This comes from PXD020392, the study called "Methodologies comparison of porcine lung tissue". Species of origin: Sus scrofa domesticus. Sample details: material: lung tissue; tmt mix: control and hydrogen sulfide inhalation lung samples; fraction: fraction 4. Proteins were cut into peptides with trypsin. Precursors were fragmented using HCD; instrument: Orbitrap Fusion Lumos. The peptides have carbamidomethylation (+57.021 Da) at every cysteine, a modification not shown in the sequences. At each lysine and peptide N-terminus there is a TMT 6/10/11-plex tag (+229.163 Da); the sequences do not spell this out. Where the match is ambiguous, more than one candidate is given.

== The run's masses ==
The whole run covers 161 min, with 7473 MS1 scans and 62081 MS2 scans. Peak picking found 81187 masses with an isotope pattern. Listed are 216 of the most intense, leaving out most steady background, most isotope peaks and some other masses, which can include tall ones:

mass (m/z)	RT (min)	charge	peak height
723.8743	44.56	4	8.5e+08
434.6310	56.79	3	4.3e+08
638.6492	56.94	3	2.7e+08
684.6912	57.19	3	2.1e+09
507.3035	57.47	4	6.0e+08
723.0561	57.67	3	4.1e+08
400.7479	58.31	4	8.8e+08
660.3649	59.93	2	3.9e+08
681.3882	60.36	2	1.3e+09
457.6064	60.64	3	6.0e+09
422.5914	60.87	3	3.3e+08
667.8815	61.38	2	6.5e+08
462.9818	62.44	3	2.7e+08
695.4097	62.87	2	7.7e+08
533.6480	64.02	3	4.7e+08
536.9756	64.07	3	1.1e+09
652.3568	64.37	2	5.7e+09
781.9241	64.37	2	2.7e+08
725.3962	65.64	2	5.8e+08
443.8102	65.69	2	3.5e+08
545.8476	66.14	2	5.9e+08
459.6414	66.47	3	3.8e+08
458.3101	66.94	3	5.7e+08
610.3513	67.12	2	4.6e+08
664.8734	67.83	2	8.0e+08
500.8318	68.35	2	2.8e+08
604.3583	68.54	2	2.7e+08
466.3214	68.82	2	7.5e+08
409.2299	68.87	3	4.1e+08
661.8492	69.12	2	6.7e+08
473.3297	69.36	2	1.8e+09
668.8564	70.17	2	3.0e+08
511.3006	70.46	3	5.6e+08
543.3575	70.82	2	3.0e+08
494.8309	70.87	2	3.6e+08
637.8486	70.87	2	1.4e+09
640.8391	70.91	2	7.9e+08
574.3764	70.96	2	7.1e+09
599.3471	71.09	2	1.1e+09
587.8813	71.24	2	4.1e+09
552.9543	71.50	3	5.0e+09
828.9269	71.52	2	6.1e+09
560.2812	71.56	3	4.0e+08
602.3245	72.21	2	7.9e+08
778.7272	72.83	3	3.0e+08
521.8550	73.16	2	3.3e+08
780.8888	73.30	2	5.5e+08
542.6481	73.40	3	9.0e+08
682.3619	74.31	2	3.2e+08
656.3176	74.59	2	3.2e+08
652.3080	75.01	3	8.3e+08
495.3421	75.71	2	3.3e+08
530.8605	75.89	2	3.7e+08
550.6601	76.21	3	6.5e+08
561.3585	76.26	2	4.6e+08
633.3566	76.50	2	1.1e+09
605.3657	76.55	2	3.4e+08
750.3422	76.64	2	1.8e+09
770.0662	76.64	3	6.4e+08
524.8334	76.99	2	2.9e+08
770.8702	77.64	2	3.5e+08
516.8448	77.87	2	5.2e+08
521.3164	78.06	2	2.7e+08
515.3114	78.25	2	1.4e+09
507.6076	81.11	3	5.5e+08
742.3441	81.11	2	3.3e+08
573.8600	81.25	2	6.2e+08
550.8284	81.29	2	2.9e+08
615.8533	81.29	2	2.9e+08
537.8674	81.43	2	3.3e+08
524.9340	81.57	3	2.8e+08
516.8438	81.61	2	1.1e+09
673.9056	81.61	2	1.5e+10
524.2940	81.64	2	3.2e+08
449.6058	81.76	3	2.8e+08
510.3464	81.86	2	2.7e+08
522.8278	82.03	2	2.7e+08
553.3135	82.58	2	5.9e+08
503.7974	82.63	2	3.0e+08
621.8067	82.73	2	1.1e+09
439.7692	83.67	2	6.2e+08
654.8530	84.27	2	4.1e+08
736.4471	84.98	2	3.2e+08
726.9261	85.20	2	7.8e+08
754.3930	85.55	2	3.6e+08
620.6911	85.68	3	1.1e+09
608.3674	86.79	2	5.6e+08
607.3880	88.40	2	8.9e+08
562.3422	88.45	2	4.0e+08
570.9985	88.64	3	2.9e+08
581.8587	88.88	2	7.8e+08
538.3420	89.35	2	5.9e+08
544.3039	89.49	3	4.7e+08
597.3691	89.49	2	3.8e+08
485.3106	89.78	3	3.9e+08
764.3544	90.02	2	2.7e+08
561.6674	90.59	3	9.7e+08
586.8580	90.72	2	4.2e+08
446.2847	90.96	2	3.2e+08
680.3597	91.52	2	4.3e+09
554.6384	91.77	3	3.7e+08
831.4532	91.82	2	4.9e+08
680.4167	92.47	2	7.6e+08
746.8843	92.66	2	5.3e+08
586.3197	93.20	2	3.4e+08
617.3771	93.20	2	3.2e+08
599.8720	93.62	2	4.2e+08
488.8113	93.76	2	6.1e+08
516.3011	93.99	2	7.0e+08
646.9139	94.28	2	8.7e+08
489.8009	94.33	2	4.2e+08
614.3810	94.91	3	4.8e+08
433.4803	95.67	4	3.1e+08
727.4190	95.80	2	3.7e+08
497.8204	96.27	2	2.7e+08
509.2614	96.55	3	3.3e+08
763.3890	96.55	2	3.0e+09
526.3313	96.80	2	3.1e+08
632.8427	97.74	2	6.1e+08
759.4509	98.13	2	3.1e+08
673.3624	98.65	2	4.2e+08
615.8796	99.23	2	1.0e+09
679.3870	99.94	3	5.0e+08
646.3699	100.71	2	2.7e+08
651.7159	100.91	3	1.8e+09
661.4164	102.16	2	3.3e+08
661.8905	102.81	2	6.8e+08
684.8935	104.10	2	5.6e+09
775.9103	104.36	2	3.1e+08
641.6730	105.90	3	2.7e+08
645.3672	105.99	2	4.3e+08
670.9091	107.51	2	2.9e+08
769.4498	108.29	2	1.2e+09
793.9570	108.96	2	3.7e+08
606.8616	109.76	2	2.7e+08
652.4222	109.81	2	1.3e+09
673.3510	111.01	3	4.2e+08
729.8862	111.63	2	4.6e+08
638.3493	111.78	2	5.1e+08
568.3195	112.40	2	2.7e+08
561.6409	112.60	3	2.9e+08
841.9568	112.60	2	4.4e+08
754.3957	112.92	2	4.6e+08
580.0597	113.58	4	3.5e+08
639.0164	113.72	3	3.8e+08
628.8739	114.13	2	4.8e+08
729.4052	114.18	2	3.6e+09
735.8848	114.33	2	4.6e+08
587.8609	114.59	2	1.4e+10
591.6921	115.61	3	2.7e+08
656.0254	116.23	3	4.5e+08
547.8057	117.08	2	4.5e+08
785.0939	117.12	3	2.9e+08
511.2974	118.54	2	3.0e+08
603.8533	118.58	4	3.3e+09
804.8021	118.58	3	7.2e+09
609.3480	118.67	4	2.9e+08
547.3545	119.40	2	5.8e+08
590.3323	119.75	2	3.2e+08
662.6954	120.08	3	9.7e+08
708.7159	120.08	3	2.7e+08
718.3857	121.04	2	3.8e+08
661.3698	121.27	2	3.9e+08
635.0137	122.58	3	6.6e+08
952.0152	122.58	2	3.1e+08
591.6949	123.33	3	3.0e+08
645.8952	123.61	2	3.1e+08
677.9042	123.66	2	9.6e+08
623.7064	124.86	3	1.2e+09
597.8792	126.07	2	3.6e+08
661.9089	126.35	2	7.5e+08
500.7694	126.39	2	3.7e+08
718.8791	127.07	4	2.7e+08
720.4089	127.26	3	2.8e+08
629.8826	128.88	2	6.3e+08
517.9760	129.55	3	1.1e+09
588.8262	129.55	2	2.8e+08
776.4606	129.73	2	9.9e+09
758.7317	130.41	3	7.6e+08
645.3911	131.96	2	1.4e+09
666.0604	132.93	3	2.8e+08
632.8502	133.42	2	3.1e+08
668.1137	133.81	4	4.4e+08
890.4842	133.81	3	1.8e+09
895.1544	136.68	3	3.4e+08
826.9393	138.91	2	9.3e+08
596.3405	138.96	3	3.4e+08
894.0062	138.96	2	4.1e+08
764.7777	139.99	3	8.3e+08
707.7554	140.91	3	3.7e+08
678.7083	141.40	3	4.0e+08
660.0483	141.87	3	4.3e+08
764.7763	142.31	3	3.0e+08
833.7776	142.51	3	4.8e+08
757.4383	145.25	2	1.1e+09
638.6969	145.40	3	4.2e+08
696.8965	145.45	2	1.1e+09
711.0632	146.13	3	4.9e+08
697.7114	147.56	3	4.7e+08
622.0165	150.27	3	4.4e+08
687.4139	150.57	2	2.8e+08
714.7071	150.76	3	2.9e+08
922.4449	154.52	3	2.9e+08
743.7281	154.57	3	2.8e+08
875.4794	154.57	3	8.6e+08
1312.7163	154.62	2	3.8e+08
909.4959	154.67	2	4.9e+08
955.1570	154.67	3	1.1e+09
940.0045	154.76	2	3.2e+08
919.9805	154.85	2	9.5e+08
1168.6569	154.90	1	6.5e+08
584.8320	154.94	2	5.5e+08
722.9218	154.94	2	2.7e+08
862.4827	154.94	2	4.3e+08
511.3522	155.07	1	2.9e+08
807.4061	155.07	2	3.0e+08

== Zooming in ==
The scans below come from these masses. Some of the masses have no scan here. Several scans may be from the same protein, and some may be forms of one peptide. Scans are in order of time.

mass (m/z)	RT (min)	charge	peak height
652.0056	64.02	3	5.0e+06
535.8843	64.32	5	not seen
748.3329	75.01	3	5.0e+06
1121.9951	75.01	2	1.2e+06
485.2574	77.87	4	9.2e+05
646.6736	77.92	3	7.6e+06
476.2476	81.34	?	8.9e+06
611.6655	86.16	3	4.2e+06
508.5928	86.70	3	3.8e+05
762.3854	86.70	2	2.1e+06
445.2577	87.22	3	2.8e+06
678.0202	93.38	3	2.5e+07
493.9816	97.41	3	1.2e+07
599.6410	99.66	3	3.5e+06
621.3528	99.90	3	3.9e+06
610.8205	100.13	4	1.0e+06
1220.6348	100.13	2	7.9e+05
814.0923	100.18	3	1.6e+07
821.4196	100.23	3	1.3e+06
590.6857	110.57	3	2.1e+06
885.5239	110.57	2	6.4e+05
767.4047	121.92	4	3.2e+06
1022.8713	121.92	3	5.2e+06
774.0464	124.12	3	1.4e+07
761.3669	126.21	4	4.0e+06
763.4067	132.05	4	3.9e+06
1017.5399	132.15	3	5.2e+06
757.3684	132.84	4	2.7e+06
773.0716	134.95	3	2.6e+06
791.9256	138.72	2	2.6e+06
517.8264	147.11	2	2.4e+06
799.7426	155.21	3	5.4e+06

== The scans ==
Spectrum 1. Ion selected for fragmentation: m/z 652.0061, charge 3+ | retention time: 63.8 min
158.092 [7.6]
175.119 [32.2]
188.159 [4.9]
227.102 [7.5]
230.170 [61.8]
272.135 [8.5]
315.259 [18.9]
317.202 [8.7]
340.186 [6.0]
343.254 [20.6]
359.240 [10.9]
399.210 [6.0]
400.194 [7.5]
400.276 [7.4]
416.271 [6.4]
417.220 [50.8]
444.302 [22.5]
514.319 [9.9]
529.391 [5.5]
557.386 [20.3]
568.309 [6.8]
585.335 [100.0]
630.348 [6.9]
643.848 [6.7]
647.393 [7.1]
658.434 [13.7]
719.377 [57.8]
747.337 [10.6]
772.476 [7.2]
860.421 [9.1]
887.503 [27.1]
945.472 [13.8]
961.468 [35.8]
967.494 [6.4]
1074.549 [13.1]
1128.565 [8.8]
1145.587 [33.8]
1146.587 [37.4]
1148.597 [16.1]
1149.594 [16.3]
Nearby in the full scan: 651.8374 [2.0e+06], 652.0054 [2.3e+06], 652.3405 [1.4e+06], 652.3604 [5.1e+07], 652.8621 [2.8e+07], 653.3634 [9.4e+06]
Explained peaks:
175.119 → y1 +R
399.210 → y3 +SH
967.494 → y9
400.276 → b2 +AV
514.319 → b3 +N
158.092 → y1-17
230.170 → whole tag
ID: AVNPSM[Oxidation]AAPSSPSLSHR
Posterior probability: 0.90
Also possible: none
Source protein: Tensin 1 (A0A8D1EGZ7)
Likely also present: SVTSDPELAR (2+, m/z 652.36): y3 359.240, b2 416.271, y5 585.335, b5 719.377, b7 945.472

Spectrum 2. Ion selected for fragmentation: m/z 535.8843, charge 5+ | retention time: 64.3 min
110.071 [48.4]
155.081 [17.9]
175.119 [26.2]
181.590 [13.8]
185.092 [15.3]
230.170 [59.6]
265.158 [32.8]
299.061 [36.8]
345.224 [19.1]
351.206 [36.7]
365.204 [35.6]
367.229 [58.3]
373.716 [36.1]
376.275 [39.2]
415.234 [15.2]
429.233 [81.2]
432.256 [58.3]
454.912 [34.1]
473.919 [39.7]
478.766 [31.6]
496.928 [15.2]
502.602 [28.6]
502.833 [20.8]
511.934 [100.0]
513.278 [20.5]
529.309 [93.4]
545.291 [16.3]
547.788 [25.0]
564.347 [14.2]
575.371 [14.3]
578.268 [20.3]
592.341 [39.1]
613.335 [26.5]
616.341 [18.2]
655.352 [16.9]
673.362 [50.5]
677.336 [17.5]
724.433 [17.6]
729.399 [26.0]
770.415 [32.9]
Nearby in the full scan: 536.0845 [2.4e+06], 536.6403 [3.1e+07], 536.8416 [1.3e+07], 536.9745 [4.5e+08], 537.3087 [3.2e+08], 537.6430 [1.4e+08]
Explained peaks:
175.119 → y1 +R
345.224 → y3 +LG
432.256 → y4 +S
529.309 → y5 +P
265.158 → y5^2+
616.341 → y6 +S
673.362 → y7 +G
770.415 → y8 +P
367.229 → b1 +H
592.341 → b4 +PGA
729.399 → b5 +H
365.204 → b5^2+
429.233 → b6^2+ +Q
478.766 → b7^2+ +V
513.278 → b8^2+ +S[Dehydrated]
613.335 → b10^2+ +SL
454.912 → b11^3+ +H
473.919 → b12^3+ +G
511.934 → b13^3+ +N
415.234 → y4-17
655.352 → y7-18
547.788 → b9-18^2+
564.347 → a4
155.081 → int PG
185.092 → int SP
110.071 → immonium H
230.170 → whole tag
ID: HPGAHQVS[Dehydrated]SLHGNVATTPGSPSLGR
Posterior probability: 0.80
Also possible: HPGAHQVSS[Dehydrated]LHGNVATTPGSPSLGR (prob. 0.05)
The peaks do not settle the modification site.
Source protein: Tensin 1 (A0A8D1EGZ7)

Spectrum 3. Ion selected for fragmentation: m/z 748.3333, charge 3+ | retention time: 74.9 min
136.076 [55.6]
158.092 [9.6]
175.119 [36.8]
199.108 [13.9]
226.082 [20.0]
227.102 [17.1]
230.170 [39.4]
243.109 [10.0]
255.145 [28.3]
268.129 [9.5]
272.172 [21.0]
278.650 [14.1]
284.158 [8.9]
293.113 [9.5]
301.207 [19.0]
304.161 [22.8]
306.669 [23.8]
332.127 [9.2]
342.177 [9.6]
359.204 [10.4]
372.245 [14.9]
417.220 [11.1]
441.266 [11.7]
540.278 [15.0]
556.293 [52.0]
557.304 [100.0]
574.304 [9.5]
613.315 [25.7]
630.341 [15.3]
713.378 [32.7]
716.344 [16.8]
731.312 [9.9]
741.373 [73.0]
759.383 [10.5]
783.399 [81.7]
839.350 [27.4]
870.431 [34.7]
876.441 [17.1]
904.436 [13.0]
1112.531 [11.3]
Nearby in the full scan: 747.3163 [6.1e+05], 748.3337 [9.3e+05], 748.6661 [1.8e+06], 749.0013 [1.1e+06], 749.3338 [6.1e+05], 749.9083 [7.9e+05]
Explained peaks:
175.119 → y1 +R
272.172 → y2 +P
359.204 → y3 +S
557.304 → y5 +PT
783.399 → y7 +PE
870.431 → y8 +S
1112.531 → y10 +NQ
301.207 → b1 +A
372.245 → b2 +A
839.350 → b6
158.092 → y1-17
255.145 → y2-17
342.177 → y3-17
540.278 → y5-17
441.266 → b3-98
556.293 → b4-98
613.315 → b5-98
741.373 → b6-98
904.436 → b7-98
199.108 → int PT
227.102 → int PE
243.109 → int NQ
293.113 → int YE
136.076 → immonium Y
230.170 → whole tag
ID: AAS[Phospho]DGQYENQSPEPTSPR
Posterior probability: 0.98
Also possible: none
Source protein: Tensin 1 (A0A8D1EGZ7)

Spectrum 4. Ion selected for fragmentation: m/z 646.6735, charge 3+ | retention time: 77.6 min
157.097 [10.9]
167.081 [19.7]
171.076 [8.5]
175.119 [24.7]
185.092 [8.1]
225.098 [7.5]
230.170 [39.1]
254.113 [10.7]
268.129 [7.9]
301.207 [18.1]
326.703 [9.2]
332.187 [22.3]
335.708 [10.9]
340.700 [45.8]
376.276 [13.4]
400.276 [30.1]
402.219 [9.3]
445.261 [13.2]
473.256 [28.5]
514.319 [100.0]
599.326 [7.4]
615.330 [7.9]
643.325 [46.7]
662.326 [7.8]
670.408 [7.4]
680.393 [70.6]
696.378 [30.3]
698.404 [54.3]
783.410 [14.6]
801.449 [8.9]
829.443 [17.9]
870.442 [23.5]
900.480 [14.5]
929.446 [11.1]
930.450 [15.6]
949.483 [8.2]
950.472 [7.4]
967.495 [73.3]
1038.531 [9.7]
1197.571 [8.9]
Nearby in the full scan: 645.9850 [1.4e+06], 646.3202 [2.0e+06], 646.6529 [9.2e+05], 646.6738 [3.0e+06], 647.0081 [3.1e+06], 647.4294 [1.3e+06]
Against scan 1, this peptide measures about 16.00 Da lighter. The peaks in common include that scan's b2, b3, y1 and y9.
Explained peaks:
175.119 → y1 +R
599.326 → y5
696.378 → y6 +P
783.410 → y7 +S
870.442 → y8 +S
967.495 → y9 +P
1038.531 → y10 +A
301.207 → b1 +A
400.276 → b2 +V
514.319 → b3 +N
698.404 → b5 +PS
829.443 → b6 +M
900.480 → b7 +A
949.483 → y9-18
950.472 → y9-17
680.393 → b5-18
670.408 → a5
801.449 → a6
157.097 → int PS-28
167.081 → int PS-18
185.092 → int PS
225.098 → int SH
230.170 → whole tag
ID: AVNPSMAAPSSPSLSHR
Posterior probability: 0.99
Also possible: none
Source protein: Tensin 1 (A0A8D1EGZ7)

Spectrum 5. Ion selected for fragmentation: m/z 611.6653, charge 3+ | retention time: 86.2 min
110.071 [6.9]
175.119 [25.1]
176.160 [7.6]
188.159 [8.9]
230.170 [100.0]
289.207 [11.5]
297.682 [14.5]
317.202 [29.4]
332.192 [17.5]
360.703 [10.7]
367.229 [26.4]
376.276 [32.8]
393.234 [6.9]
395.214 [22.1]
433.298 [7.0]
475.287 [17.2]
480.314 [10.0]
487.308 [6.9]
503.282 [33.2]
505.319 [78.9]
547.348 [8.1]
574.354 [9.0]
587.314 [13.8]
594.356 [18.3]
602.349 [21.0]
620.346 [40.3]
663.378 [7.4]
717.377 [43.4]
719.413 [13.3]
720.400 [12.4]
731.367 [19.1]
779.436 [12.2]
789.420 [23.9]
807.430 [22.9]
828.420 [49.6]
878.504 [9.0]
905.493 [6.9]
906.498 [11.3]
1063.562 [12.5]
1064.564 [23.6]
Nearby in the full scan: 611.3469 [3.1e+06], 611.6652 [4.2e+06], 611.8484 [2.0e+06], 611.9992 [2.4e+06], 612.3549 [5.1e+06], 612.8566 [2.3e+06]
Explained peaks:
175.119 → y1 +R
587.314 → y5
731.367 → y7 +GS
828.420 → y8 +P
367.229 → b1 +H
480.314 → b2 +L
594.356 → b4 +GG
297.682 → b4^2+
663.378 → b5 +S[Dehydrated]
332.192 → b5^2+
720.400 → b6 +G
360.703 → b6^2+
807.430 → b7 +S
906.498 → b8 +V
789.420 → b7-18
395.214 → b7-18^2+
779.436 → a7
878.504 → a8
110.071 → immonium H
230.170 → whole tag
ID: HLGGS[Dehydrated]GSVVPGSPSLDR
Posterior probability: 0.90
Also possible: none
Source protein: Tensin 1 (A0A8D1EGZ7)

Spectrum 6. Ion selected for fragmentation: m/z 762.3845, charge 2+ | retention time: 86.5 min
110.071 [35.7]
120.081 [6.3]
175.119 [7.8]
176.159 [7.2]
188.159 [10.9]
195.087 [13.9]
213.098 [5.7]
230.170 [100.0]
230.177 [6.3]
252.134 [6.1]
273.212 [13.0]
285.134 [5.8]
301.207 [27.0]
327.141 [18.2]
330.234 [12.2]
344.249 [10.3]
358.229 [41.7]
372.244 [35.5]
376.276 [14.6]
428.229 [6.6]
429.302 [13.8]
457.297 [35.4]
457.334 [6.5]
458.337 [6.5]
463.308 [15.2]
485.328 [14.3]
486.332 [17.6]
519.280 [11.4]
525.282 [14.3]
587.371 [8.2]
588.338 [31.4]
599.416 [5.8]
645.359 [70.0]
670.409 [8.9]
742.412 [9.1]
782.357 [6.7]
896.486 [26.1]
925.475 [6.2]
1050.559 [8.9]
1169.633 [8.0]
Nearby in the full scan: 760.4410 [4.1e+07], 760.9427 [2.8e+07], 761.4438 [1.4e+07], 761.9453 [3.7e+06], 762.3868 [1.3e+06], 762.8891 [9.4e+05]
Explained peaks:
327.141 → y3 +HGN
782.357 → y8
358.229 → b1 +Q
457.297 → b2 +V
588.338 → b3 +M
645.359 → b4 +G
742.412 → b5 +P
896.486 → b7 +PG
1050.559 → b9 +PG
330.234 → a1
429.302 → a2
195.087 → int HG
252.134 → int GPP
285.134 → int FH
110.071 → immonium H
120.081 → immonium F
230.170 → whole tag
ID: QVMGPPGPGFHGN
Posterior probability: 0.99
Also possible: none
Source protein: Tensin 1 (A0A8D1EGZ7)

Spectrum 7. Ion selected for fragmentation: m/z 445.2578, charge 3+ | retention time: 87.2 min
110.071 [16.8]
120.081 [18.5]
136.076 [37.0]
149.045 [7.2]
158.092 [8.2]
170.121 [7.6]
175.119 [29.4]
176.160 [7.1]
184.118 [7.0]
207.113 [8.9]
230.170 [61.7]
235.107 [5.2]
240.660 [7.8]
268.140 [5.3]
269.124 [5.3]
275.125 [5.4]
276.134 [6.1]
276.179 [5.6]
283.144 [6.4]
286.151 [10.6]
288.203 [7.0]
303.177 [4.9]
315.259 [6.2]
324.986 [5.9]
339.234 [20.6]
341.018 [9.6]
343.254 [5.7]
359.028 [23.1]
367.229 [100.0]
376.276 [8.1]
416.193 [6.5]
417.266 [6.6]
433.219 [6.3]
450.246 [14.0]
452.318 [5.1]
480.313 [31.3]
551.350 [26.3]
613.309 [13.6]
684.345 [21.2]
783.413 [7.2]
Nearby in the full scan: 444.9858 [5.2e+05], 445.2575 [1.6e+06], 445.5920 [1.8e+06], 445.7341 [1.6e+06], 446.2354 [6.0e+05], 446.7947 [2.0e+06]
Explained peaks:
175.119 → y1 +R
303.177 → y2 +Q
450.246 → y3 +F
613.309 → y4 +Y
684.345 → y5 +A
783.413 → y6 +V
367.229 → b1 +H
184.118 → b1^2+
480.313 → b2 +L
240.660 → b2^2+
551.350 → b3 +A
276.179 → b3^2+
158.092 → y1-17
286.151 → y2-17
433.219 → y3-17
339.234 → a1
452.318 → a2
207.113 → int AY-28
235.107 → int AY
276.134 → int FQ
110.071 → immonium H
120.081 → immonium F
136.076 → immonium Y
230.170 → whole tag
ID: HLAVAYFQR
Posterior probability: 0.99
Also possible: none
Source protein: Neutrophil cytosol factor 2 (NCF2, A0A286ZWQ0)

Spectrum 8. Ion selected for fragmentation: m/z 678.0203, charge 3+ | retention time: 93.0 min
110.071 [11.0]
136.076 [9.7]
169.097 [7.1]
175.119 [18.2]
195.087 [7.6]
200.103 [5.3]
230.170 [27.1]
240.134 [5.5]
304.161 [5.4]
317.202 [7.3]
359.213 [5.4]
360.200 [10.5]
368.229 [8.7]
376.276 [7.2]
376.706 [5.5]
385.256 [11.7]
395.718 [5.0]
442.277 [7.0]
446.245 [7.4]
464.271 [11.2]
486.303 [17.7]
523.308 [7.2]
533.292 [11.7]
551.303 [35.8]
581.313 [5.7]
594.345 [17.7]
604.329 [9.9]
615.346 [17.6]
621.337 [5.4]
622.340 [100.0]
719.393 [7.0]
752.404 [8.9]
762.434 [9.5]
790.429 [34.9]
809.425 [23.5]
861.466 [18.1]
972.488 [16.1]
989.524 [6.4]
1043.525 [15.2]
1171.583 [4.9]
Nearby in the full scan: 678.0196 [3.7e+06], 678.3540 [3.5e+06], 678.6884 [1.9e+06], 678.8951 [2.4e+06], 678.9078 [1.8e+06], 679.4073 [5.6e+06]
Explained peaks:
175.119 → y1 +R
385.256 → y3 +PL
486.303 → y4 +T
615.346 → y5 +E
752.404 → y6 +H
376.706 → y6^2+
809.425 → y7 +G
972.488 → y8 +Y
1043.525 → y9 +A
1171.583 → y10 +Q
317.202 → b1 +S
464.271 → b2 +F
551.303 → b3 +S
622.340 → b4 +A
719.393 → b5 +P
790.429 → b6 +A
861.466 → b7 +A
989.524 → b8 +Q
368.229 → y3-17
533.292 → b3-18
604.329 → b4-18
523.308 → a3
594.345 → a4
762.434 → a6
169.097 → int AP
195.087 → int GH
200.103 → int AQ
240.134 → int APA
110.071 → immonium H
136.076 → immonium Y
230.170 → whole tag
ID: SFSAPAAQAYGHETPLR
Posterior probability: 0.99
Also possible: none
Source protein: Tensin 1 (A0A8D1EGZ7)

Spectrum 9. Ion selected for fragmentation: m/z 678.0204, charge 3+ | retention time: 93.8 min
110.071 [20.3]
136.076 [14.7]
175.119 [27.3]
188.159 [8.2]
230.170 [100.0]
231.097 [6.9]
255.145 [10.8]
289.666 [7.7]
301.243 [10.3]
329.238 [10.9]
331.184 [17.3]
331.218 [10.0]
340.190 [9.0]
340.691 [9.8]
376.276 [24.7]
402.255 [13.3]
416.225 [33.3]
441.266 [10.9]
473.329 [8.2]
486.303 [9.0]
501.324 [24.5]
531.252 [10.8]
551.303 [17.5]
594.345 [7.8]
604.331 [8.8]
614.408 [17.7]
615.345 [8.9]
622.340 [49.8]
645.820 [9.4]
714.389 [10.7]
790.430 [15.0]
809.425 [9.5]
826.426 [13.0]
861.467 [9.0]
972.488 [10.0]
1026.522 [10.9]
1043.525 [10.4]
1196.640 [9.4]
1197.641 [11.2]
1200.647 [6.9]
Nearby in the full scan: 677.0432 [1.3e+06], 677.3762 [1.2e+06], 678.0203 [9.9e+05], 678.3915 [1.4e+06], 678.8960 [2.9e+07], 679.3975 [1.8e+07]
Same precursor as scan 8. Recurring here: that scan's b6, b7, y1, y4, y5, y7, y8 and y9.
Explained peaks:
175.119 → y1 +R
486.303 → y4 +TPL
615.345 → y5 +E
809.425 → y7 +GH
972.488 → y8 +Y
1043.525 → y9 +A
551.303 → b3 +SFS
622.340 → b4 +A
790.430 → b6 +PA
861.467 → b7 +A
604.331 → b4-18
594.345 → a4
110.071 → immonium H
136.076 → immonium Y
230.170 → whole tag
ID: SFSAPAAQAYGHETPLR
Posterior probability: 0.99
Also possible: none
Source protein: Tensin 1 (A0A8D1EGZ7)

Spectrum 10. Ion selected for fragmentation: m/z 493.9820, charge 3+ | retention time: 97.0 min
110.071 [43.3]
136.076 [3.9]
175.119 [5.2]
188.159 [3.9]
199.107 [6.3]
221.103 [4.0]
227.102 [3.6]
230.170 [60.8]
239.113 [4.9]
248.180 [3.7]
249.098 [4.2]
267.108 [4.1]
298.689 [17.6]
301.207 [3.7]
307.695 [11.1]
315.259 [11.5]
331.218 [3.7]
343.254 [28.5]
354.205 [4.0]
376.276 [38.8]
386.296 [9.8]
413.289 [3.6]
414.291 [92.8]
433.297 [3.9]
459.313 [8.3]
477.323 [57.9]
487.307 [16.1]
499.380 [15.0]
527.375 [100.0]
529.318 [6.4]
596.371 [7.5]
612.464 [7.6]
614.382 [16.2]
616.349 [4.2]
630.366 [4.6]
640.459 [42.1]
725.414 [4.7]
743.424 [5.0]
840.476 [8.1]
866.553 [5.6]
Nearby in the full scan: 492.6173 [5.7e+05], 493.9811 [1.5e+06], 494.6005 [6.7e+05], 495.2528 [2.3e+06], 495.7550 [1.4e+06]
Explained peaks:
376.276 → y1 +K
477.323 → y2 +T
614.382 → y3 +H
307.695 → y3^2+
743.424 → y4 +E
840.476 → y5 +P
343.254 → b1 +L
414.291 → b2 +A
527.375 → b3 +L
640.459 → b4 +L
866.553 → b6 +PE
459.313 → y2-18
596.371 → y3-18
298.689 → y3-18^2+
725.414 → y4-18
315.259 → a1
386.296 → a2
499.380 → a3
612.464 → a4
199.107 → int PE-28
221.103 → int HT-18
227.102 → int PE
239.113 → int HT
249.098 → int EH-18
267.108 → int EH
110.071 → immonium H
230.170 → whole tag
ID: LALLPEHTK
Posterior probability: 0.99
Also possible: none
Source protein: Neutrophil cytosol factor 2 (NCF2, A0A286ZWQ0)

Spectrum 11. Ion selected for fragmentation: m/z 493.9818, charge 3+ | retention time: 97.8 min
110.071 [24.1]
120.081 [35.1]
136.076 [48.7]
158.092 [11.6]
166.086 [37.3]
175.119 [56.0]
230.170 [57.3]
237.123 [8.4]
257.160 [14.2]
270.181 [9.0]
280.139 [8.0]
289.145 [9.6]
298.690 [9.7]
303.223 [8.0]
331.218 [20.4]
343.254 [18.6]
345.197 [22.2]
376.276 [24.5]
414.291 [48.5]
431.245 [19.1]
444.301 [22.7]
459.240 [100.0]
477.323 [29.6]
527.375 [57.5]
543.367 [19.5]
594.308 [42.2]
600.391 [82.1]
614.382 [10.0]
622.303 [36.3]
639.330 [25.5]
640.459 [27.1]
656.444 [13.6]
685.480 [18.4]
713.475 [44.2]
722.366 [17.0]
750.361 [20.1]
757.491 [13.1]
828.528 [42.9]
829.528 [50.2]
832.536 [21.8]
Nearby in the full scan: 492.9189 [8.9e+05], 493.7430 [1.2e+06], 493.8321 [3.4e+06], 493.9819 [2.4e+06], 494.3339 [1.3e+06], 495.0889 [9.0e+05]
The same precursor as scan 10. Recurring here: that scan's b1, b2, b3, b4, y1, y2 and y3.
Explained peaks:
376.276 → y1 +K
477.323 → y2 +T
614.382 → y3 +H
343.254 → b1 +L
414.291 → b2 +A
527.375 → b3 +L
640.459 → b4 +L
298.690 → y3-18^2+
110.071 → immonium H
230.170 → whole tag
ID: LALLPEHTK
Posterior probability: 0.99
Also possible: none
Source protein: Neutrophil cytosol factor 2 (NCF2, A0A286ZWQ0)

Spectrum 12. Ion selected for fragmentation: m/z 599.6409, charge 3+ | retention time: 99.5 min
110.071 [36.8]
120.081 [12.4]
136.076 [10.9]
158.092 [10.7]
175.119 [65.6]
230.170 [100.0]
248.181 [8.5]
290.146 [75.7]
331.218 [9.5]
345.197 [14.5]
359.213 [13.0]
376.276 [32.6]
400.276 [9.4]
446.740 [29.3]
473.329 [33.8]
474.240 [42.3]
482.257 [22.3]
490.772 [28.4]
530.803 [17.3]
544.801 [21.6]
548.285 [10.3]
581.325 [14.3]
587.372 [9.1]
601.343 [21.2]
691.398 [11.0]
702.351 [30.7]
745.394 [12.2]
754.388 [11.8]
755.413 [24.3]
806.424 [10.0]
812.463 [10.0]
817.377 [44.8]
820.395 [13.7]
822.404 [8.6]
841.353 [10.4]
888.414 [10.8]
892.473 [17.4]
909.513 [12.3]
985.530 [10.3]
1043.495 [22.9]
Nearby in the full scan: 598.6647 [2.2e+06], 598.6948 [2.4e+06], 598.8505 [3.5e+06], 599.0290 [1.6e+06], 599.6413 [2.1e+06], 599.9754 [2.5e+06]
Explained peaks:
175.119 → y1 +R
290.146 → y2 +D
490.772 → y6^2+
548.285 → y7^2+ +D
359.213 → b1 +E
474.240 → b2 +D
702.351 → b4 +LD
817.377 → b5 +D
888.414 → b6 +A
754.388 → b9^2+ +FKD
158.092 → y1-17
892.473 → y5-17
446.740 → y5-17^2+
482.257 → y6-17^2+
331.218 → a1
691.398 → int DAFK
120.081 → immonium F
230.170 → whole tag
ID: EDLDDAFKDDR
Posterior probability: 0.99
Also possible: none
Source protein: Tensin 1 (A0A8D1EGZ7)
Likely also present: DHVYLQLHHLPPEQLAVR (4+, m/z 599.34): b3 581.325, y7 812.463, y8 909.513, b6 985.530

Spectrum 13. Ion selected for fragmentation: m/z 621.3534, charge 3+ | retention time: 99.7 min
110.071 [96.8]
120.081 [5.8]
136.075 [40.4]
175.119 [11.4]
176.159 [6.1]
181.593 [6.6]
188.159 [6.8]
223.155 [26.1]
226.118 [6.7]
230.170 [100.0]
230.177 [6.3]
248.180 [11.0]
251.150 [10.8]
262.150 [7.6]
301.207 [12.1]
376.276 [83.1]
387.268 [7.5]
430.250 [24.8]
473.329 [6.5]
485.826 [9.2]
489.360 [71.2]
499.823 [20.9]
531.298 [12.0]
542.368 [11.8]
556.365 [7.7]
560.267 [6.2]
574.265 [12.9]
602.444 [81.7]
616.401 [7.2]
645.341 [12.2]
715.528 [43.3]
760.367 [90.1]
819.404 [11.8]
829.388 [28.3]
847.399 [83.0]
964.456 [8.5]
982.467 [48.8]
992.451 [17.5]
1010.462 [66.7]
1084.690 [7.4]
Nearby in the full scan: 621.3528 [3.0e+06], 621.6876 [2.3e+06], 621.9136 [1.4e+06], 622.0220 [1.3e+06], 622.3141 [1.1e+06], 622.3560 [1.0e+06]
Explained peaks:
376.276 → y1 +K
489.360 → y2 +L
602.444 → y3 +I
715.528 → y4 +I
301.207 → b1 +A
430.250 → b2 +E
531.298 → b3 +T
645.341 → b4 +N
760.367 → b5 +D
847.399 → b6 +S
1010.462 → b7 +Y
574.265 → b8^2+ +H
829.388 → b6-18
992.451 → b7-18
819.404 → a6
982.467 → a7
223.155 → int HI-28
251.150 → int HI
110.071 → immonium H
136.075 → immonium Y
230.170 → whole tag
ID: AETNDSYHIILK
Posterior probability: 0.99
Also possible: none
Source protein: Transcription factor CP2 (TFCP2, M3V851)

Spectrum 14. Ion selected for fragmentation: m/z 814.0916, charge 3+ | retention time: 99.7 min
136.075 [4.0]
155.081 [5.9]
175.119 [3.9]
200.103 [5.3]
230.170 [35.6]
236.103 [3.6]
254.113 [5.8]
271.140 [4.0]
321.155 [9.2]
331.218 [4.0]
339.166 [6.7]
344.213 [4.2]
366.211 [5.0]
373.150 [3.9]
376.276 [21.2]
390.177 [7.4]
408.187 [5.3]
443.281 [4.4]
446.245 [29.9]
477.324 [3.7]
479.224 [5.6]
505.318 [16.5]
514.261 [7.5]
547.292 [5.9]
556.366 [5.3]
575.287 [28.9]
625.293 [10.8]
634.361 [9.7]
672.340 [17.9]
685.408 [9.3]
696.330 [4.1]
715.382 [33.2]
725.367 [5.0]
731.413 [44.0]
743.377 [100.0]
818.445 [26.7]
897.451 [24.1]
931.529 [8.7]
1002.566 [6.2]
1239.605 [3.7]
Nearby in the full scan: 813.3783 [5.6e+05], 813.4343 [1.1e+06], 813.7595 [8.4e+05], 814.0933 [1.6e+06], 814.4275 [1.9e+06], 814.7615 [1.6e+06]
Explained peaks:
376.276 → y1 +K
505.318 → y2 +E
634.361 → y3 +E
731.413 → y4 +P
366.211 → y4^2+
818.445 → y5 +S
931.529 → y6 +L
1002.566 → y7 +A
331.218 → b1 +T
446.245 → b2 +D
575.287 → b3 +E
672.340 → b4 +P
743.377 → b5 +A
897.451 → b7 +PG
1239.605 → b11
725.367 → b5-18
547.292 → a3
715.382 → a5
155.081 → int PG
200.103 → int AQ
271.140 → int AQA
339.166 → int PGPS
230.170 → whole tag
ID: TDEPAPGPSSAQAALSPEEK
Posterior probability: 0.99
Also possible: none
Source protein: Tensin 1 (A0A8D1EGZ7)

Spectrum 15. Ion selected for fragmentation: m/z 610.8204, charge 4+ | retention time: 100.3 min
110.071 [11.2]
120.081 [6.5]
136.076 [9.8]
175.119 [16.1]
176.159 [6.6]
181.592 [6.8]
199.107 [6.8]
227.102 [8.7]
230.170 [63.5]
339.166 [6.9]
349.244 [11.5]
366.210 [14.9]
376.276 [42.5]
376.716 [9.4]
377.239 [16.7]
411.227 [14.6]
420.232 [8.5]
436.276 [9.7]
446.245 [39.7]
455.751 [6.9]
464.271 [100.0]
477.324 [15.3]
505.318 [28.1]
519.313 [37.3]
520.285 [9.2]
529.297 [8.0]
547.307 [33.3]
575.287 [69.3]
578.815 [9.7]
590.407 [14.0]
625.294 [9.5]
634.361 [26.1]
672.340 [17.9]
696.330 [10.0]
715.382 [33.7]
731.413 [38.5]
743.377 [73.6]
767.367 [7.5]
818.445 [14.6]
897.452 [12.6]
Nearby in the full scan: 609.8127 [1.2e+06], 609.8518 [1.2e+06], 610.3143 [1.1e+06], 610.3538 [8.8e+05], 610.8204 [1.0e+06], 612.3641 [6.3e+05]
The same neutral mass as scan 14, at another charge. Recurring here: that scan's b5, b7, y1, y2, y3, y4, y4^2+ and y5.
Explained peaks:
376.276 → y1 +K
505.318 → y2 +E
634.361 → y3 +E
731.413 → y4 +P
366.210 → y4^2+
818.445 → y5 +S
446.245 → b2 +TD
575.287 → b3 +E
672.340 → b4 +P
743.377 → b5 +A
897.452 → b7 +PG
715.382 → a5
199.107 → int EP-28
227.102 → int EP
339.166 → int PGPS
230.170 → whole tag
ID: TDEPAPGPSSAQAALSPEEK
Posterior probability: 0.99
Also possible: none
Source protein: Tensin 1 (A0A8D1EGZ7)

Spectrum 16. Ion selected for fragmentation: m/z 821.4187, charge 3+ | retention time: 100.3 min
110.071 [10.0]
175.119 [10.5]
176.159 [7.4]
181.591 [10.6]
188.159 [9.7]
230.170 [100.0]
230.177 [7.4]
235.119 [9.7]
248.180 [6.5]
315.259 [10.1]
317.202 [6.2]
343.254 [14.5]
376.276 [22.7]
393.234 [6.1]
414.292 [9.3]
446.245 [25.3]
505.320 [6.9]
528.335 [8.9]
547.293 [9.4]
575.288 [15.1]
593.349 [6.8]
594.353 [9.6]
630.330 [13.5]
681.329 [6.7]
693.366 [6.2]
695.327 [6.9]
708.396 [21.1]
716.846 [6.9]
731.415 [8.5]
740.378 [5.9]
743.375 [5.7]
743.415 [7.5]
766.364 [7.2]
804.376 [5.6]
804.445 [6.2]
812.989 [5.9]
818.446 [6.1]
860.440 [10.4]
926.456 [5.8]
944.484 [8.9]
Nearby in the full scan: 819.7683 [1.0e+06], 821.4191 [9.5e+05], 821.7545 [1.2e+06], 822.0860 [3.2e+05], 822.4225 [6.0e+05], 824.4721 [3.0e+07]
Explained peaks: none made
ID: unknown

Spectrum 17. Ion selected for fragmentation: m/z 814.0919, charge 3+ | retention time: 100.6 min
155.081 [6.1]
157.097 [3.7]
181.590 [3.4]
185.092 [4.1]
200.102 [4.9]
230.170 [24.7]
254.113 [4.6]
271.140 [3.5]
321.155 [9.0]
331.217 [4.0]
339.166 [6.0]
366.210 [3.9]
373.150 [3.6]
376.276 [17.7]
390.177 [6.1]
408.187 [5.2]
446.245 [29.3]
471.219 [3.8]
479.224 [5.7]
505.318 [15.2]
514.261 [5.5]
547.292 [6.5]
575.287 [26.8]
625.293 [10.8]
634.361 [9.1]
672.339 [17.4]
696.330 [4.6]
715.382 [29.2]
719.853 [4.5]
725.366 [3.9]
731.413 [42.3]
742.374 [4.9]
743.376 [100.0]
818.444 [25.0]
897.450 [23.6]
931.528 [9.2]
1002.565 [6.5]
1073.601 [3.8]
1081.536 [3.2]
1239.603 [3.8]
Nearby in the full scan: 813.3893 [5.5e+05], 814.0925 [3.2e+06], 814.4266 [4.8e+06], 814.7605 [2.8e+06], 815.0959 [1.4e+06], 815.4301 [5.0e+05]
Same precursor as scan 14. Recurring here: scan 14's y1, y2, y3, y4, y4^2+, y5, y6 and y7.
Explained peaks:
376.276 → y1 +K
505.318 → y2 +E
634.361 → y3 +E
731.413 → y4 +P
366.210 → y4^2+
818.444 → y5 +S
931.528 → y6 +L
1002.565 → y7 +A
1073.601 → y8 +A
331.217 → b1 +T
446.245 → b2 +D
575.287 → b3 +E
672.339 → b4 +P
743.376 → b5 +A
897.450 → b7 +PG
1081.536 → b9 +PS
1239.603 → b11 +SA
725.366 → b5-18
547.292 → a3
715.382 → a5
155.081 → int PG
157.097 → int PS-28
185.092 → int PS
200.102 → int AQ
271.140 → int AQA
339.166 → int PGPS
471.219 → int PSSAQ
230.170 → whole tag
ID: TDEPAPGPSSAQAALSPEEK
Posterior probability: 0.99
Also possible: none
Source protein: Tensin 1 (A0A8D1EGZ7)

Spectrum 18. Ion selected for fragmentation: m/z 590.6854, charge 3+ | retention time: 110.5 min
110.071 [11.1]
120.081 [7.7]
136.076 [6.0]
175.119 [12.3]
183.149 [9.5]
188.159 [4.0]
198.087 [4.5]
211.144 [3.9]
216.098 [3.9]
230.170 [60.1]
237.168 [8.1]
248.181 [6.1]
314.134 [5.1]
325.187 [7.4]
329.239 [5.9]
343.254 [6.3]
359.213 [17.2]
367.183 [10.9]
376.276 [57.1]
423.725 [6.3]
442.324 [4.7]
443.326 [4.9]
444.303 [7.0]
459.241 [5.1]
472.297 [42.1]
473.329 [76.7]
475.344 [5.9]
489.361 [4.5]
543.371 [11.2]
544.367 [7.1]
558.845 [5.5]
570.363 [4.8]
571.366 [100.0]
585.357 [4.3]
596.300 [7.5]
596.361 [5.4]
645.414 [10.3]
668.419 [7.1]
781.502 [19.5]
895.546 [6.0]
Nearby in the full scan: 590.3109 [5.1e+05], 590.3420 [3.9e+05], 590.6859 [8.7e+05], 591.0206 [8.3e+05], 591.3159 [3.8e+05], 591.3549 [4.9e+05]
Explained peaks:
376.276 → y1 +K
473.329 → y2 +P
237.168 → y2^2+
544.367 → y3 +A
645.414 → y4 +T
359.213 → b1 +E
472.297 → b2 +L
571.366 → b3 +V
668.419 → b4 +P
781.502 → b5 +I
895.546 → b6 +N
444.303 → a2
543.371 → a3
183.149 → int PI-28
198.087 → int NT-18
211.144 → int PI
216.098 → int NT
325.187 → int PIN
230.170 → whole tag
ID: ELVPINTETAPK
Posterior probability: 0.99
Also possible: none
Source protein: Tensin 1 (A0A8D1EGZ7)

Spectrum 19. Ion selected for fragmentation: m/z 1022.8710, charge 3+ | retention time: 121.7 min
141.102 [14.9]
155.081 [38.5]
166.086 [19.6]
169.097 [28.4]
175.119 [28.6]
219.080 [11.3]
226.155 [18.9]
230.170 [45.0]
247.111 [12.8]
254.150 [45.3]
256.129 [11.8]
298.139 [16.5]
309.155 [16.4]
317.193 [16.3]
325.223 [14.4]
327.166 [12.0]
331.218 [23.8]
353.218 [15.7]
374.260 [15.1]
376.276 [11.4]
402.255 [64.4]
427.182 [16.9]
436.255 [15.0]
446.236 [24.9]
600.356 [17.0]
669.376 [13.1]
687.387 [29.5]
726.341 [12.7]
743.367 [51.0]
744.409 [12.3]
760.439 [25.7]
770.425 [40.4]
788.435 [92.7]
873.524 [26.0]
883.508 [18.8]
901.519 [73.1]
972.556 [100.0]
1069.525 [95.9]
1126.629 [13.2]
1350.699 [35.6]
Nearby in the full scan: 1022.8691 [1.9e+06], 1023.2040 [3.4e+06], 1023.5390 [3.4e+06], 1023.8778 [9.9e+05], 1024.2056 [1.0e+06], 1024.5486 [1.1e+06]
Explained peaks:
175.119 → y1 +R
317.193 → y3 +AA
446.236 → y4 +E
743.367 → y7 +PAE
1069.525 → y10 +PTQ
1350.699 → y13 +PAL
331.218 → b1 +T
402.255 → b2 +A
600.356 → b4 +PT
687.387 → b5 +S
788.435 → b6 +T
901.519 → b7 +I
972.556 → b8 +A
1126.629 → b10 +PG
726.341 → y7-17
669.376 → b5-18
770.425 → b6-18
883.508 → b7-18
374.260 → a2
760.439 → a6
873.524 → a7
141.102 → int AP-28
155.081 → int PG
169.097 → int AP
219.080 → int M[Oxidation]A
247.111 → int VM[Oxidation]
254.150 → int PGV
256.129 → int SPA
298.139 → int PAE
309.155 → int PTQ-18
327.166 → int PTQ
353.218 → int PGVV
427.182 → int PAEE
230.170 → whole tag
ID: TAPTSTIAPGVVM[Oxidation]ASSPALPTQPAEEAAR
Posterior probability: 0.99
Also possible: none
Source protein: cAMP responsive element binding protein 1 (CREB1, A0A8D1TEA6)

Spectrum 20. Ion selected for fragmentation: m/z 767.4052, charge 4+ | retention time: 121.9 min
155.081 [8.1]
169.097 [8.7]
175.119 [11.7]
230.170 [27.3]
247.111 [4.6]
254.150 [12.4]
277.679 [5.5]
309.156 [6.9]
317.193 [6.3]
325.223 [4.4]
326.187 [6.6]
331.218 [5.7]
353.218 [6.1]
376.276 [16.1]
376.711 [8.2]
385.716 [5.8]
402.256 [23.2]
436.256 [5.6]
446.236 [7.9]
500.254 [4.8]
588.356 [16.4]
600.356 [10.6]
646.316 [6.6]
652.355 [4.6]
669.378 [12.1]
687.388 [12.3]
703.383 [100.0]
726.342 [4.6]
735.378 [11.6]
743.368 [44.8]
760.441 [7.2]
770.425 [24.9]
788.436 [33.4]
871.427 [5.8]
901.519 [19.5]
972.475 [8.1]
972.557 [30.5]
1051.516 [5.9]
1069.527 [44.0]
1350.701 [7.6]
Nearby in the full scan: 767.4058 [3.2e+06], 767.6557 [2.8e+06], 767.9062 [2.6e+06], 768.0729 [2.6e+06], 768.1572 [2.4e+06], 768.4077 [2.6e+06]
The same neutral mass as scan 19, in a different charge state and at about the same time. Recurring here: that scan's b7, b8, y1, y3, y4, y7, y10 and y13.
Explained peaks:
175.119 → y1 +R
317.193 → y3 +AA
446.236 → y4 +E
646.316 → y6 +AE
743.368 → y7 +P
871.427 → y8 +Q
972.475 → y9 +T
1069.527 → y10 +P
1350.701 → y13 +PAL
331.218 → b1 +T
402.256 → b2 +A
600.356 → b4 +PT
687.388 → b5 +S
788.436 → b6 +T
901.519 → b7 +I
972.557 → b8 +A
726.342 → y7-17
1051.516 → y10-18
669.378 → b5-18
770.425 → b6-18
760.441 → a6
155.081 → int PG
169.097 → int AP
247.111 → int VM[Oxidation]
254.150 → int PGV
353.218 → int PGVV
500.254 → int PGVVM[Oxidation]
230.170 → whole tag
ID: TAPTSTIAPGVVM[Oxidation]ASSPALPTQPAEEAAR
Posterior probability: 0.98
Also possible: none
Source protein: cAMP responsive element binding protein 1 (CREB1, A0A8D1TEA6)

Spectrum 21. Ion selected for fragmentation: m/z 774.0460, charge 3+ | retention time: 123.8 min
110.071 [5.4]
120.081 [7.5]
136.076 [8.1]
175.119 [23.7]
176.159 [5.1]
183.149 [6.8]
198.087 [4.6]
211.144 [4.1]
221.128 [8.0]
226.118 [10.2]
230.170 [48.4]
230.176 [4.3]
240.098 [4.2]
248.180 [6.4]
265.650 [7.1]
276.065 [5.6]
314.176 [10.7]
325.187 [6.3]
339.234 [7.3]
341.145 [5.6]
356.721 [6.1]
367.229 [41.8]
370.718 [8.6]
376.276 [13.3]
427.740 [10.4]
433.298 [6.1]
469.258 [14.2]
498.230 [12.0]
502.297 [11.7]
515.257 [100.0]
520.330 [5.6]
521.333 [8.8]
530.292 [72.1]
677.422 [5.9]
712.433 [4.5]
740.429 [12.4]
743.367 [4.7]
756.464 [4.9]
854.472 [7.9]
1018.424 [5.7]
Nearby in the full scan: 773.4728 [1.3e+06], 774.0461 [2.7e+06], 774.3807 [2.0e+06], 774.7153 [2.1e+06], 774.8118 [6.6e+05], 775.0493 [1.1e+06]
Explained peaks:
175.119 → y1 +R
515.257 → y4 +PQD
743.367 → y6 +LD
1018.424 → y8 +CD
367.229 → b1 +H
530.292 → b2 +Y
265.650 → b2^2+
314.176 → b3^2+ +P
740.429 → b4 +L
370.718 → b4^2+
854.472 → b5 +N
427.740 → b5^2+
498.230 → y4-17
469.258 → b6-18^2+
339.234 → a1
502.297 → a2
712.433 → a4
183.149 → int PL-28
211.144 → int PL
226.118 → int PQ
276.065 → int CD
325.187 → int PLN
341.145 → int DPQ
110.071 → immonium H
120.081 → immonium F
136.076 → immonium Y
230.170 → whole tag
ID: HYPLNTVTFCDLDPQDR
Posterior probability: 0.99
Also possible: none
Source protein: Tensin 1 (A0A8D1EGZ7)

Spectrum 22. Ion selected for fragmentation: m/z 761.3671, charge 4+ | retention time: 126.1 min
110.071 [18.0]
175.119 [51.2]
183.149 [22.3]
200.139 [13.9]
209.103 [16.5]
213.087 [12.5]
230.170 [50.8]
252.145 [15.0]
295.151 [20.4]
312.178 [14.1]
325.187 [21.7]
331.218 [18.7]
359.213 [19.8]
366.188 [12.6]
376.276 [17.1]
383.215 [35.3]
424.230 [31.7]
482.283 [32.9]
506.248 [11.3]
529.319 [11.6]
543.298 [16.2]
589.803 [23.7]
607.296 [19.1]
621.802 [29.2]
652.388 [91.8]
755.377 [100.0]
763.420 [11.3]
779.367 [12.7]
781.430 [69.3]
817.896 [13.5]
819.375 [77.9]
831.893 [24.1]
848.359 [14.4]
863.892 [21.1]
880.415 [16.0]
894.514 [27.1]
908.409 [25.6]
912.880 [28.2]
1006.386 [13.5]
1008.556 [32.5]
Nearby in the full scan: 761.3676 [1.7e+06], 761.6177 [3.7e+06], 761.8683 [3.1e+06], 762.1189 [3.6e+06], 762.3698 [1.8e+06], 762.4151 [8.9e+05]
Explained peaks:
175.119 → y1 +R
312.178 → y2 +H
383.215 → y3 +A
482.283 → y4 +V
652.388 → y6 +GL
781.430 → y7 +E
894.514 → y8 +L
1008.556 → y9 +N
359.213 → b1 +E
506.248 → b2 +M[Oxidation]
607.296 → b3 +T
819.375 → b5 +PD
848.359 → b12^2+
912.880 → b13^2+ +E
295.151 → y2-17
366.188 → y3-17
763.420 → y7-18
543.298 → b3-64
755.377 → b5-64
621.802 → b9-98^2+
863.892 → b13-98^2+
331.218 → a1
209.103 → int AH
213.087 → int PD
325.187 → int PLN
110.071 → immonium H
230.170 → whole tag
ID: EM[Oxidation]TPDPSRT[Phospho]PEEEPLNLEGLVAHR
Posterior probability: 0.55
Also possible: EM[Oxidation]TPDPS[Phospho]RTPEEEPLNLEGLVAHR (prob. 0.45)
The peaks do not settle the modification site.
Source protein: Tensin 1 (A0A8D1EGZ7)

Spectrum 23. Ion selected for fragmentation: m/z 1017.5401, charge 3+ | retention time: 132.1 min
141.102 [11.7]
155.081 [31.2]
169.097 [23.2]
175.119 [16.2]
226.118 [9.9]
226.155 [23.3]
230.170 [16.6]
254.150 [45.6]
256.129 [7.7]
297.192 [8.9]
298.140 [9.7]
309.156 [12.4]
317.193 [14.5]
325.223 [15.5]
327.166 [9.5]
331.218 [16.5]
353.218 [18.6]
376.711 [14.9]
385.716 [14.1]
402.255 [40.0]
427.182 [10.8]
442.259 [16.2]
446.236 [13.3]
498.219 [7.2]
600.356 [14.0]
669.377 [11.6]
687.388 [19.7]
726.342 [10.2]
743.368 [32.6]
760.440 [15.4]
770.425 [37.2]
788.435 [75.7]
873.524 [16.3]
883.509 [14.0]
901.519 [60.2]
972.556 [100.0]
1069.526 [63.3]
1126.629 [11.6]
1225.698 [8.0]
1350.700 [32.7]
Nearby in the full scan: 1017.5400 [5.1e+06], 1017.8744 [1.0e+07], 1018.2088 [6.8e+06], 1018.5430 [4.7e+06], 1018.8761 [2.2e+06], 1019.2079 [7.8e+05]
Relative to scan 19, the neutral mass is about 15.99 Da lighter. Shared peaks include that scan's b8, b10, y1, y3, y4, y7, y10 and y13.
Explained peaks:
175.119 → y1 +R
317.193 → y3 +AA
446.236 → y4 +E
743.368 → y7 +PAE
1069.526 → y10 +PTQ
1350.700 → y13 +PAL
331.218 → b1 +T
402.255 → b2 +A
600.356 → b4 +PT
687.388 → b5 +S
788.435 → b6 +T
901.519 → b7 +I
972.556 → b8 +A
1126.629 → b10 +PG
1225.698 → b11 +V
726.342 → y7-17
669.377 → b5-18
770.425 → b6-18
883.509 → b7-18
760.440 → a6
873.524 → a7
141.102 → int AP-28
155.081 → int PG
169.097 → int AP
226.118 → int QP
254.150 → int PGV
256.129 → int SPA
298.140 → int PAE
309.156 → int PTQ-18
327.166 → int PTQ
353.218 → int PGVV
427.182 → int PAEE
498.219 → int PAEEA
230.170 → whole tag
ID: TAPTSTIAPGVVMASSPALPTQPAEEAAR
Posterior probability: 0.99
Also possible: none
Source protein: cAMP responsive element binding protein 1 (CREB1, A0A8D1TEA6)

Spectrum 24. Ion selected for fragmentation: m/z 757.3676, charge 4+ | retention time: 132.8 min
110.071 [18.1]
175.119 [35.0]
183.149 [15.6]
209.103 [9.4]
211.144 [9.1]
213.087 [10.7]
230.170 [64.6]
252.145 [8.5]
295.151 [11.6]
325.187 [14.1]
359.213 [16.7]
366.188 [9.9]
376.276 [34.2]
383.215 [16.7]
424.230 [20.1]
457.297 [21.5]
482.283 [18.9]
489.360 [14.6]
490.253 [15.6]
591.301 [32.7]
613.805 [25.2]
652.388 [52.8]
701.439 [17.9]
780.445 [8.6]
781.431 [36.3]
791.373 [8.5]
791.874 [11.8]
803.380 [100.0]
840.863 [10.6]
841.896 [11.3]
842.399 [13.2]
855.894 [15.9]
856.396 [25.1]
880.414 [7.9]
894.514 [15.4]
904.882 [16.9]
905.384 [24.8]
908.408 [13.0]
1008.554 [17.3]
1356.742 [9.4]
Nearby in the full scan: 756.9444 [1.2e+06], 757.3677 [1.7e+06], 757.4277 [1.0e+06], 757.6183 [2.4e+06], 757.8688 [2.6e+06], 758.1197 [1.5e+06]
Explained peaks:
175.119 → y1 +R
383.215 → y3 +AH
482.283 → y4 +V
652.388 → y6 +GL
781.431 → y7 +E
894.514 → y8 +L
1008.554 → y9 +N
359.213 → b1 +E
490.253 → b2 +M
591.301 → b3 +T
803.380 → b5 +PD
904.882 → b13^2+
295.151 → y2-17
366.188 → y3-17
613.805 → b9-98^2+
791.373 → b12-98^2+
855.894 → b13-98^2+
183.149 → int PL-28
209.103 → int AH
211.144 → int PL
213.087 → int PD
325.187 → int PLN
110.071 → immonium H
230.170 → whole tag
791.874 → b12-98^2+ 13C
856.396 → b13-98^2+ 13C
905.384 → b13^2+ 13C
ID: EMTPDPSRT[Phospho]PEEEPLNLEGLVAHR
Posterior probability: 0.55
Also possible: EMTPDPS[Phospho]RTPEEEPLNLEGLVAHR (prob. 0.40)
The peaks do not settle the modification site.
Source protein: Tensin 1 (A0A8D1EGZ7)

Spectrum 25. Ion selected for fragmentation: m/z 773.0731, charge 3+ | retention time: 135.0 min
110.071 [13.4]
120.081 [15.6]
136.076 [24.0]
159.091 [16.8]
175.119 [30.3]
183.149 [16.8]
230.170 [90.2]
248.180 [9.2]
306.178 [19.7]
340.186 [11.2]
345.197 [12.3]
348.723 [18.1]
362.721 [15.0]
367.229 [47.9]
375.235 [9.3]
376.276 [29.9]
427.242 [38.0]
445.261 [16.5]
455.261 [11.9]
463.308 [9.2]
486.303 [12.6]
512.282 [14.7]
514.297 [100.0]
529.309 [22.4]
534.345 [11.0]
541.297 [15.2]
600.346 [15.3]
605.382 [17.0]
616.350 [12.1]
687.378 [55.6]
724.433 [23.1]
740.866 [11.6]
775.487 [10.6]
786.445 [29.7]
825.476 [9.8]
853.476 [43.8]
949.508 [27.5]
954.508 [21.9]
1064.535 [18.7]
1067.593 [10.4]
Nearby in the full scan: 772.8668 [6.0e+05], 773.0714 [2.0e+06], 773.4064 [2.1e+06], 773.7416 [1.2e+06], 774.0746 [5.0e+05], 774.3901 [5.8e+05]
Explained peaks:
175.119 → y1 +R
375.235 → y3 +SI
529.309 → y5 +GP
600.346 → y6 +A
687.378 → y7 +S
786.445 → y8 +V
949.508 → y9 +Y
1064.535 → y10 +D
367.229 → b1 +H
514.297 → b2 +F
306.178 → b3^2+ +P
724.433 → b4 +I
362.721 → b4^2+
853.476 → b5 +E
427.242 → b5^2+
541.297 → b7^2+ +ID
455.261 → y4-17
512.282 → y5-17
486.303 → a2
825.476 → a5
340.186 → int PIE
110.071 → immonium H
120.081 → immonium F
136.076 → immonium Y
230.170 → whole tag
ID: HFPIEIDTADYVSAGPSIR
Posterior probability: 0.99
Also possible: none
Source protein: Mitochondrial ribosomal protein S35 (MRPS35, A0A8D1ZGV8)

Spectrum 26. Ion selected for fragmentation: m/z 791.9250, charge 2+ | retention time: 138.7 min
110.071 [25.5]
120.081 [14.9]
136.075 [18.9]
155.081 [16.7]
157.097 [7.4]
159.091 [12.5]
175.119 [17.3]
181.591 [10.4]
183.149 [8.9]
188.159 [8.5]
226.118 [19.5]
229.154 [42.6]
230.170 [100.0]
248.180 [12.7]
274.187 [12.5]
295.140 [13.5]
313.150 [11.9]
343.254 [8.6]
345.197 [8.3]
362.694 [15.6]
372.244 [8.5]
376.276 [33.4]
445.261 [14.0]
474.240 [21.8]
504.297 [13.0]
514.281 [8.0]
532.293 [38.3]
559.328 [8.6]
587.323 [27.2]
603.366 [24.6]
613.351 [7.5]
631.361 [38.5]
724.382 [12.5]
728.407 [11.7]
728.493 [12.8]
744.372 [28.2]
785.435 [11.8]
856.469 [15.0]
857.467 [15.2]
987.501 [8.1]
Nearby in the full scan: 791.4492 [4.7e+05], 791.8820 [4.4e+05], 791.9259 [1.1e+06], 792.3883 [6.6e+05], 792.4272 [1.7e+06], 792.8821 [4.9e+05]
Explained peaks:
229.154 → y2 +PL
445.261 → b2 +SQ
532.293 → b3 +S
631.361 → b4 +V
728.407 → b5 +P
785.435 → b6 +G
856.469 → b7 +A
514.281 → b3-18
613.351 → b4-18
504.297 → a3
603.366 → a4
226.118 → int PGA
313.150 → int PGAS
159.091 → immonium W
230.170 → whole tag
857.467 → b7 13C
ID: SQSVPGAWPGASPL
Posterior probability: 0.99
Also possible: none
Source protein: Tensin 1 (A0A8D1EGZ7)

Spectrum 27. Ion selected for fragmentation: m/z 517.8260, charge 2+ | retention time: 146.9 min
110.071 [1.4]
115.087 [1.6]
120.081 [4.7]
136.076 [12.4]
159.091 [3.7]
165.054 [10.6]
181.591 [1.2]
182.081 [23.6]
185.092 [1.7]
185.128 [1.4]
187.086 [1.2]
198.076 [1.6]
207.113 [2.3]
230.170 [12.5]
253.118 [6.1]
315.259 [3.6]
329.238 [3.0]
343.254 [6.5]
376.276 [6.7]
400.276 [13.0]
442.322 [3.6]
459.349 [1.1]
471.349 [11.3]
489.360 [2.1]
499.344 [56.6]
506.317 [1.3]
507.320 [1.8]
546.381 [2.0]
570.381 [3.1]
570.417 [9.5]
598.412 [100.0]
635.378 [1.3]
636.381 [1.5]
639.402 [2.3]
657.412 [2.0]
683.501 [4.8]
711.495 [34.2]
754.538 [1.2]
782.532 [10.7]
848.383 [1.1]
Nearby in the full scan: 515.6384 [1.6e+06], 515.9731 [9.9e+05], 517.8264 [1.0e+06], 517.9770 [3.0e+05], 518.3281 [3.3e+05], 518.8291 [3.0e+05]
Explained peaks:
182.081 → y1 +Y
253.118 → y2 +A
635.378 → y6
343.254 → b1 +I
400.276 → b2 +G
499.344 → b3 +V
598.412 → b4 +V
711.495 → b5 +I
782.532 → b6 +A
315.259 → a1
471.349 → a3
570.417 → a4
683.501 → a5
754.538 → a6
185.128 → int IA
136.076 → immonium Y
230.170 → whole tag
ID: IGVVIAAY
Posterior probability: 0.99
Also possible: none
Source protein: Tensin 1 (A0A8D1EGZ7)

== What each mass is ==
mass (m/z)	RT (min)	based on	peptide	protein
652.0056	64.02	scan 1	AVNPSM[Oxidation]AAPSSPSLSHR	Tensin 1 (A0A8D1EGZ7)
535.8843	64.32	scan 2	HPGAHQVS[Dehydrated]SLHGNVATTPGSPSLGR (site uncertain)	Tensin 1 (A0A8D1EGZ7)
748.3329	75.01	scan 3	AAS[Phospho]DGQYENQSPEPTSPR	Tensin 1 (A0A8D1EGZ7)
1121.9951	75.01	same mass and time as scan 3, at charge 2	AAS[Phospho]DGQYENQSPEPTSPR	Tensin 1 (A0A8D1EGZ7)
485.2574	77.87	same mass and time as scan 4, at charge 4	AVNPSMAAPSSPSLSHR	Tensin 1 (A0A8D1EGZ7)
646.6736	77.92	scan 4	AVNPSMAAPSSPSLSHR	Tensin 1 (A0A8D1EGZ7)
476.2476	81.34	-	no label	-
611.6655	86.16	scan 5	HLGGS[Dehydrated]GSVVPGSPSLDR	Tensin 1 (A0A8D1EGZ7)
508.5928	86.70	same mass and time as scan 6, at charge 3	QVMGPPGPGFHGN	Tensin 1 (A0A8D1EGZ7)
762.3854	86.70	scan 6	QVMGPPGPGFHGN	Tensin 1 (A0A8D1EGZ7)
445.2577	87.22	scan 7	HLAVAYFQR	NCF2
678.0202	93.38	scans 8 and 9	SFSAPAAQAYGHETPLR	Tensin 1 (A0A8D1EGZ7)
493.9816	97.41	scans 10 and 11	LALLPEHTK	NCF2
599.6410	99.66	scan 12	EDLDDAFKDDR	Tensin 1 (A0A8D1EGZ7)
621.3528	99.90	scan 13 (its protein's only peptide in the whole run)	AETNDSYHIILK	TFCP2 (rests on one peptide)
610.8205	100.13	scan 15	TDEPAPGPSSAQAALSPEEK	Tensin 1 (A0A8D1EGZ7)
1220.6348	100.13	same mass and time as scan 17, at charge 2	TDEPAPGPSSAQAALSPEEK	Tensin 1 (A0A8D1EGZ7)
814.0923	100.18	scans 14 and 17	TDEPAPGPSSAQAALSPEEK	Tensin 1 (A0A8D1EGZ7)
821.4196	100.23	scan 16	no label	-
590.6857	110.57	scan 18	ELVPINTETAPK	Tensin 1 (A0A8D1EGZ7)
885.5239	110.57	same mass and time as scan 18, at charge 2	ELVPINTETAPK	Tensin 1 (A0A8D1EGZ7)
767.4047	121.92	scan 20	TAPTSTIAPGVVM[Oxidation]ASSPALPTQPAEEAAR	CREB1
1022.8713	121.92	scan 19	TAPTSTIAPGVVM[Oxidation]ASSPALPTQPAEEAAR	CREB1
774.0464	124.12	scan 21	HYPLNTVTFCDLDPQDR	Tensin 1 (A0A8D1EGZ7)
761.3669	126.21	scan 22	EM[Oxidation]TPDPSRT[Phospho]PEEEPLNLEGLVAHR (site uncertain)	Tensin 1 (A0A8D1EGZ7)
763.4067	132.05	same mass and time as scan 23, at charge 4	TAPTSTIAPGVVMASSPALPTQPAEEAAR	CREB1
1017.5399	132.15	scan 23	TAPTSTIAPGVVMASSPALPTQPAEEAAR	CREB1
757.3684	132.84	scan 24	EMTPDPSRT[Phospho]PEEEPLNLEGLVAHR (site uncertain)	Tensin 1 (A0A8D1EGZ7)
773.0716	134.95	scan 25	HFPIEIDTADYVSAGPSIR	MRPS35
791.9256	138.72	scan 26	SQSVPGAWPGASPL	Tensin 1 (A0A8D1EGZ7)
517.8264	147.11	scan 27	IGVVIAAY	Tensin 1 (A0A8D1EGZ7)
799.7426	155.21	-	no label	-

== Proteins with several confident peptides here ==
- Scans 1, 2, 3, 4, 5, 6, 8, 9, 12, 14, 15, 17, 18, 21, 22, 24, 26 and 27: 13 peptides of Tensin 1 (A0A8D1EGZ7). These scans cover residues 181-192, 352-359, 515-525, 650-669, 967-980, 1088-1111, 1156-1173, 1305-1321, 1458-1487, 1508-1532, 1561-1577 and 1919-1935 of its 1994 residues.
- Scans 7, 10 and 11: 2 peptides of Neutrophil cytosol factor 2 (NCF2, A0A286ZWQ0). These scans cover residues 187-195 and 501-509 of its 643 residues.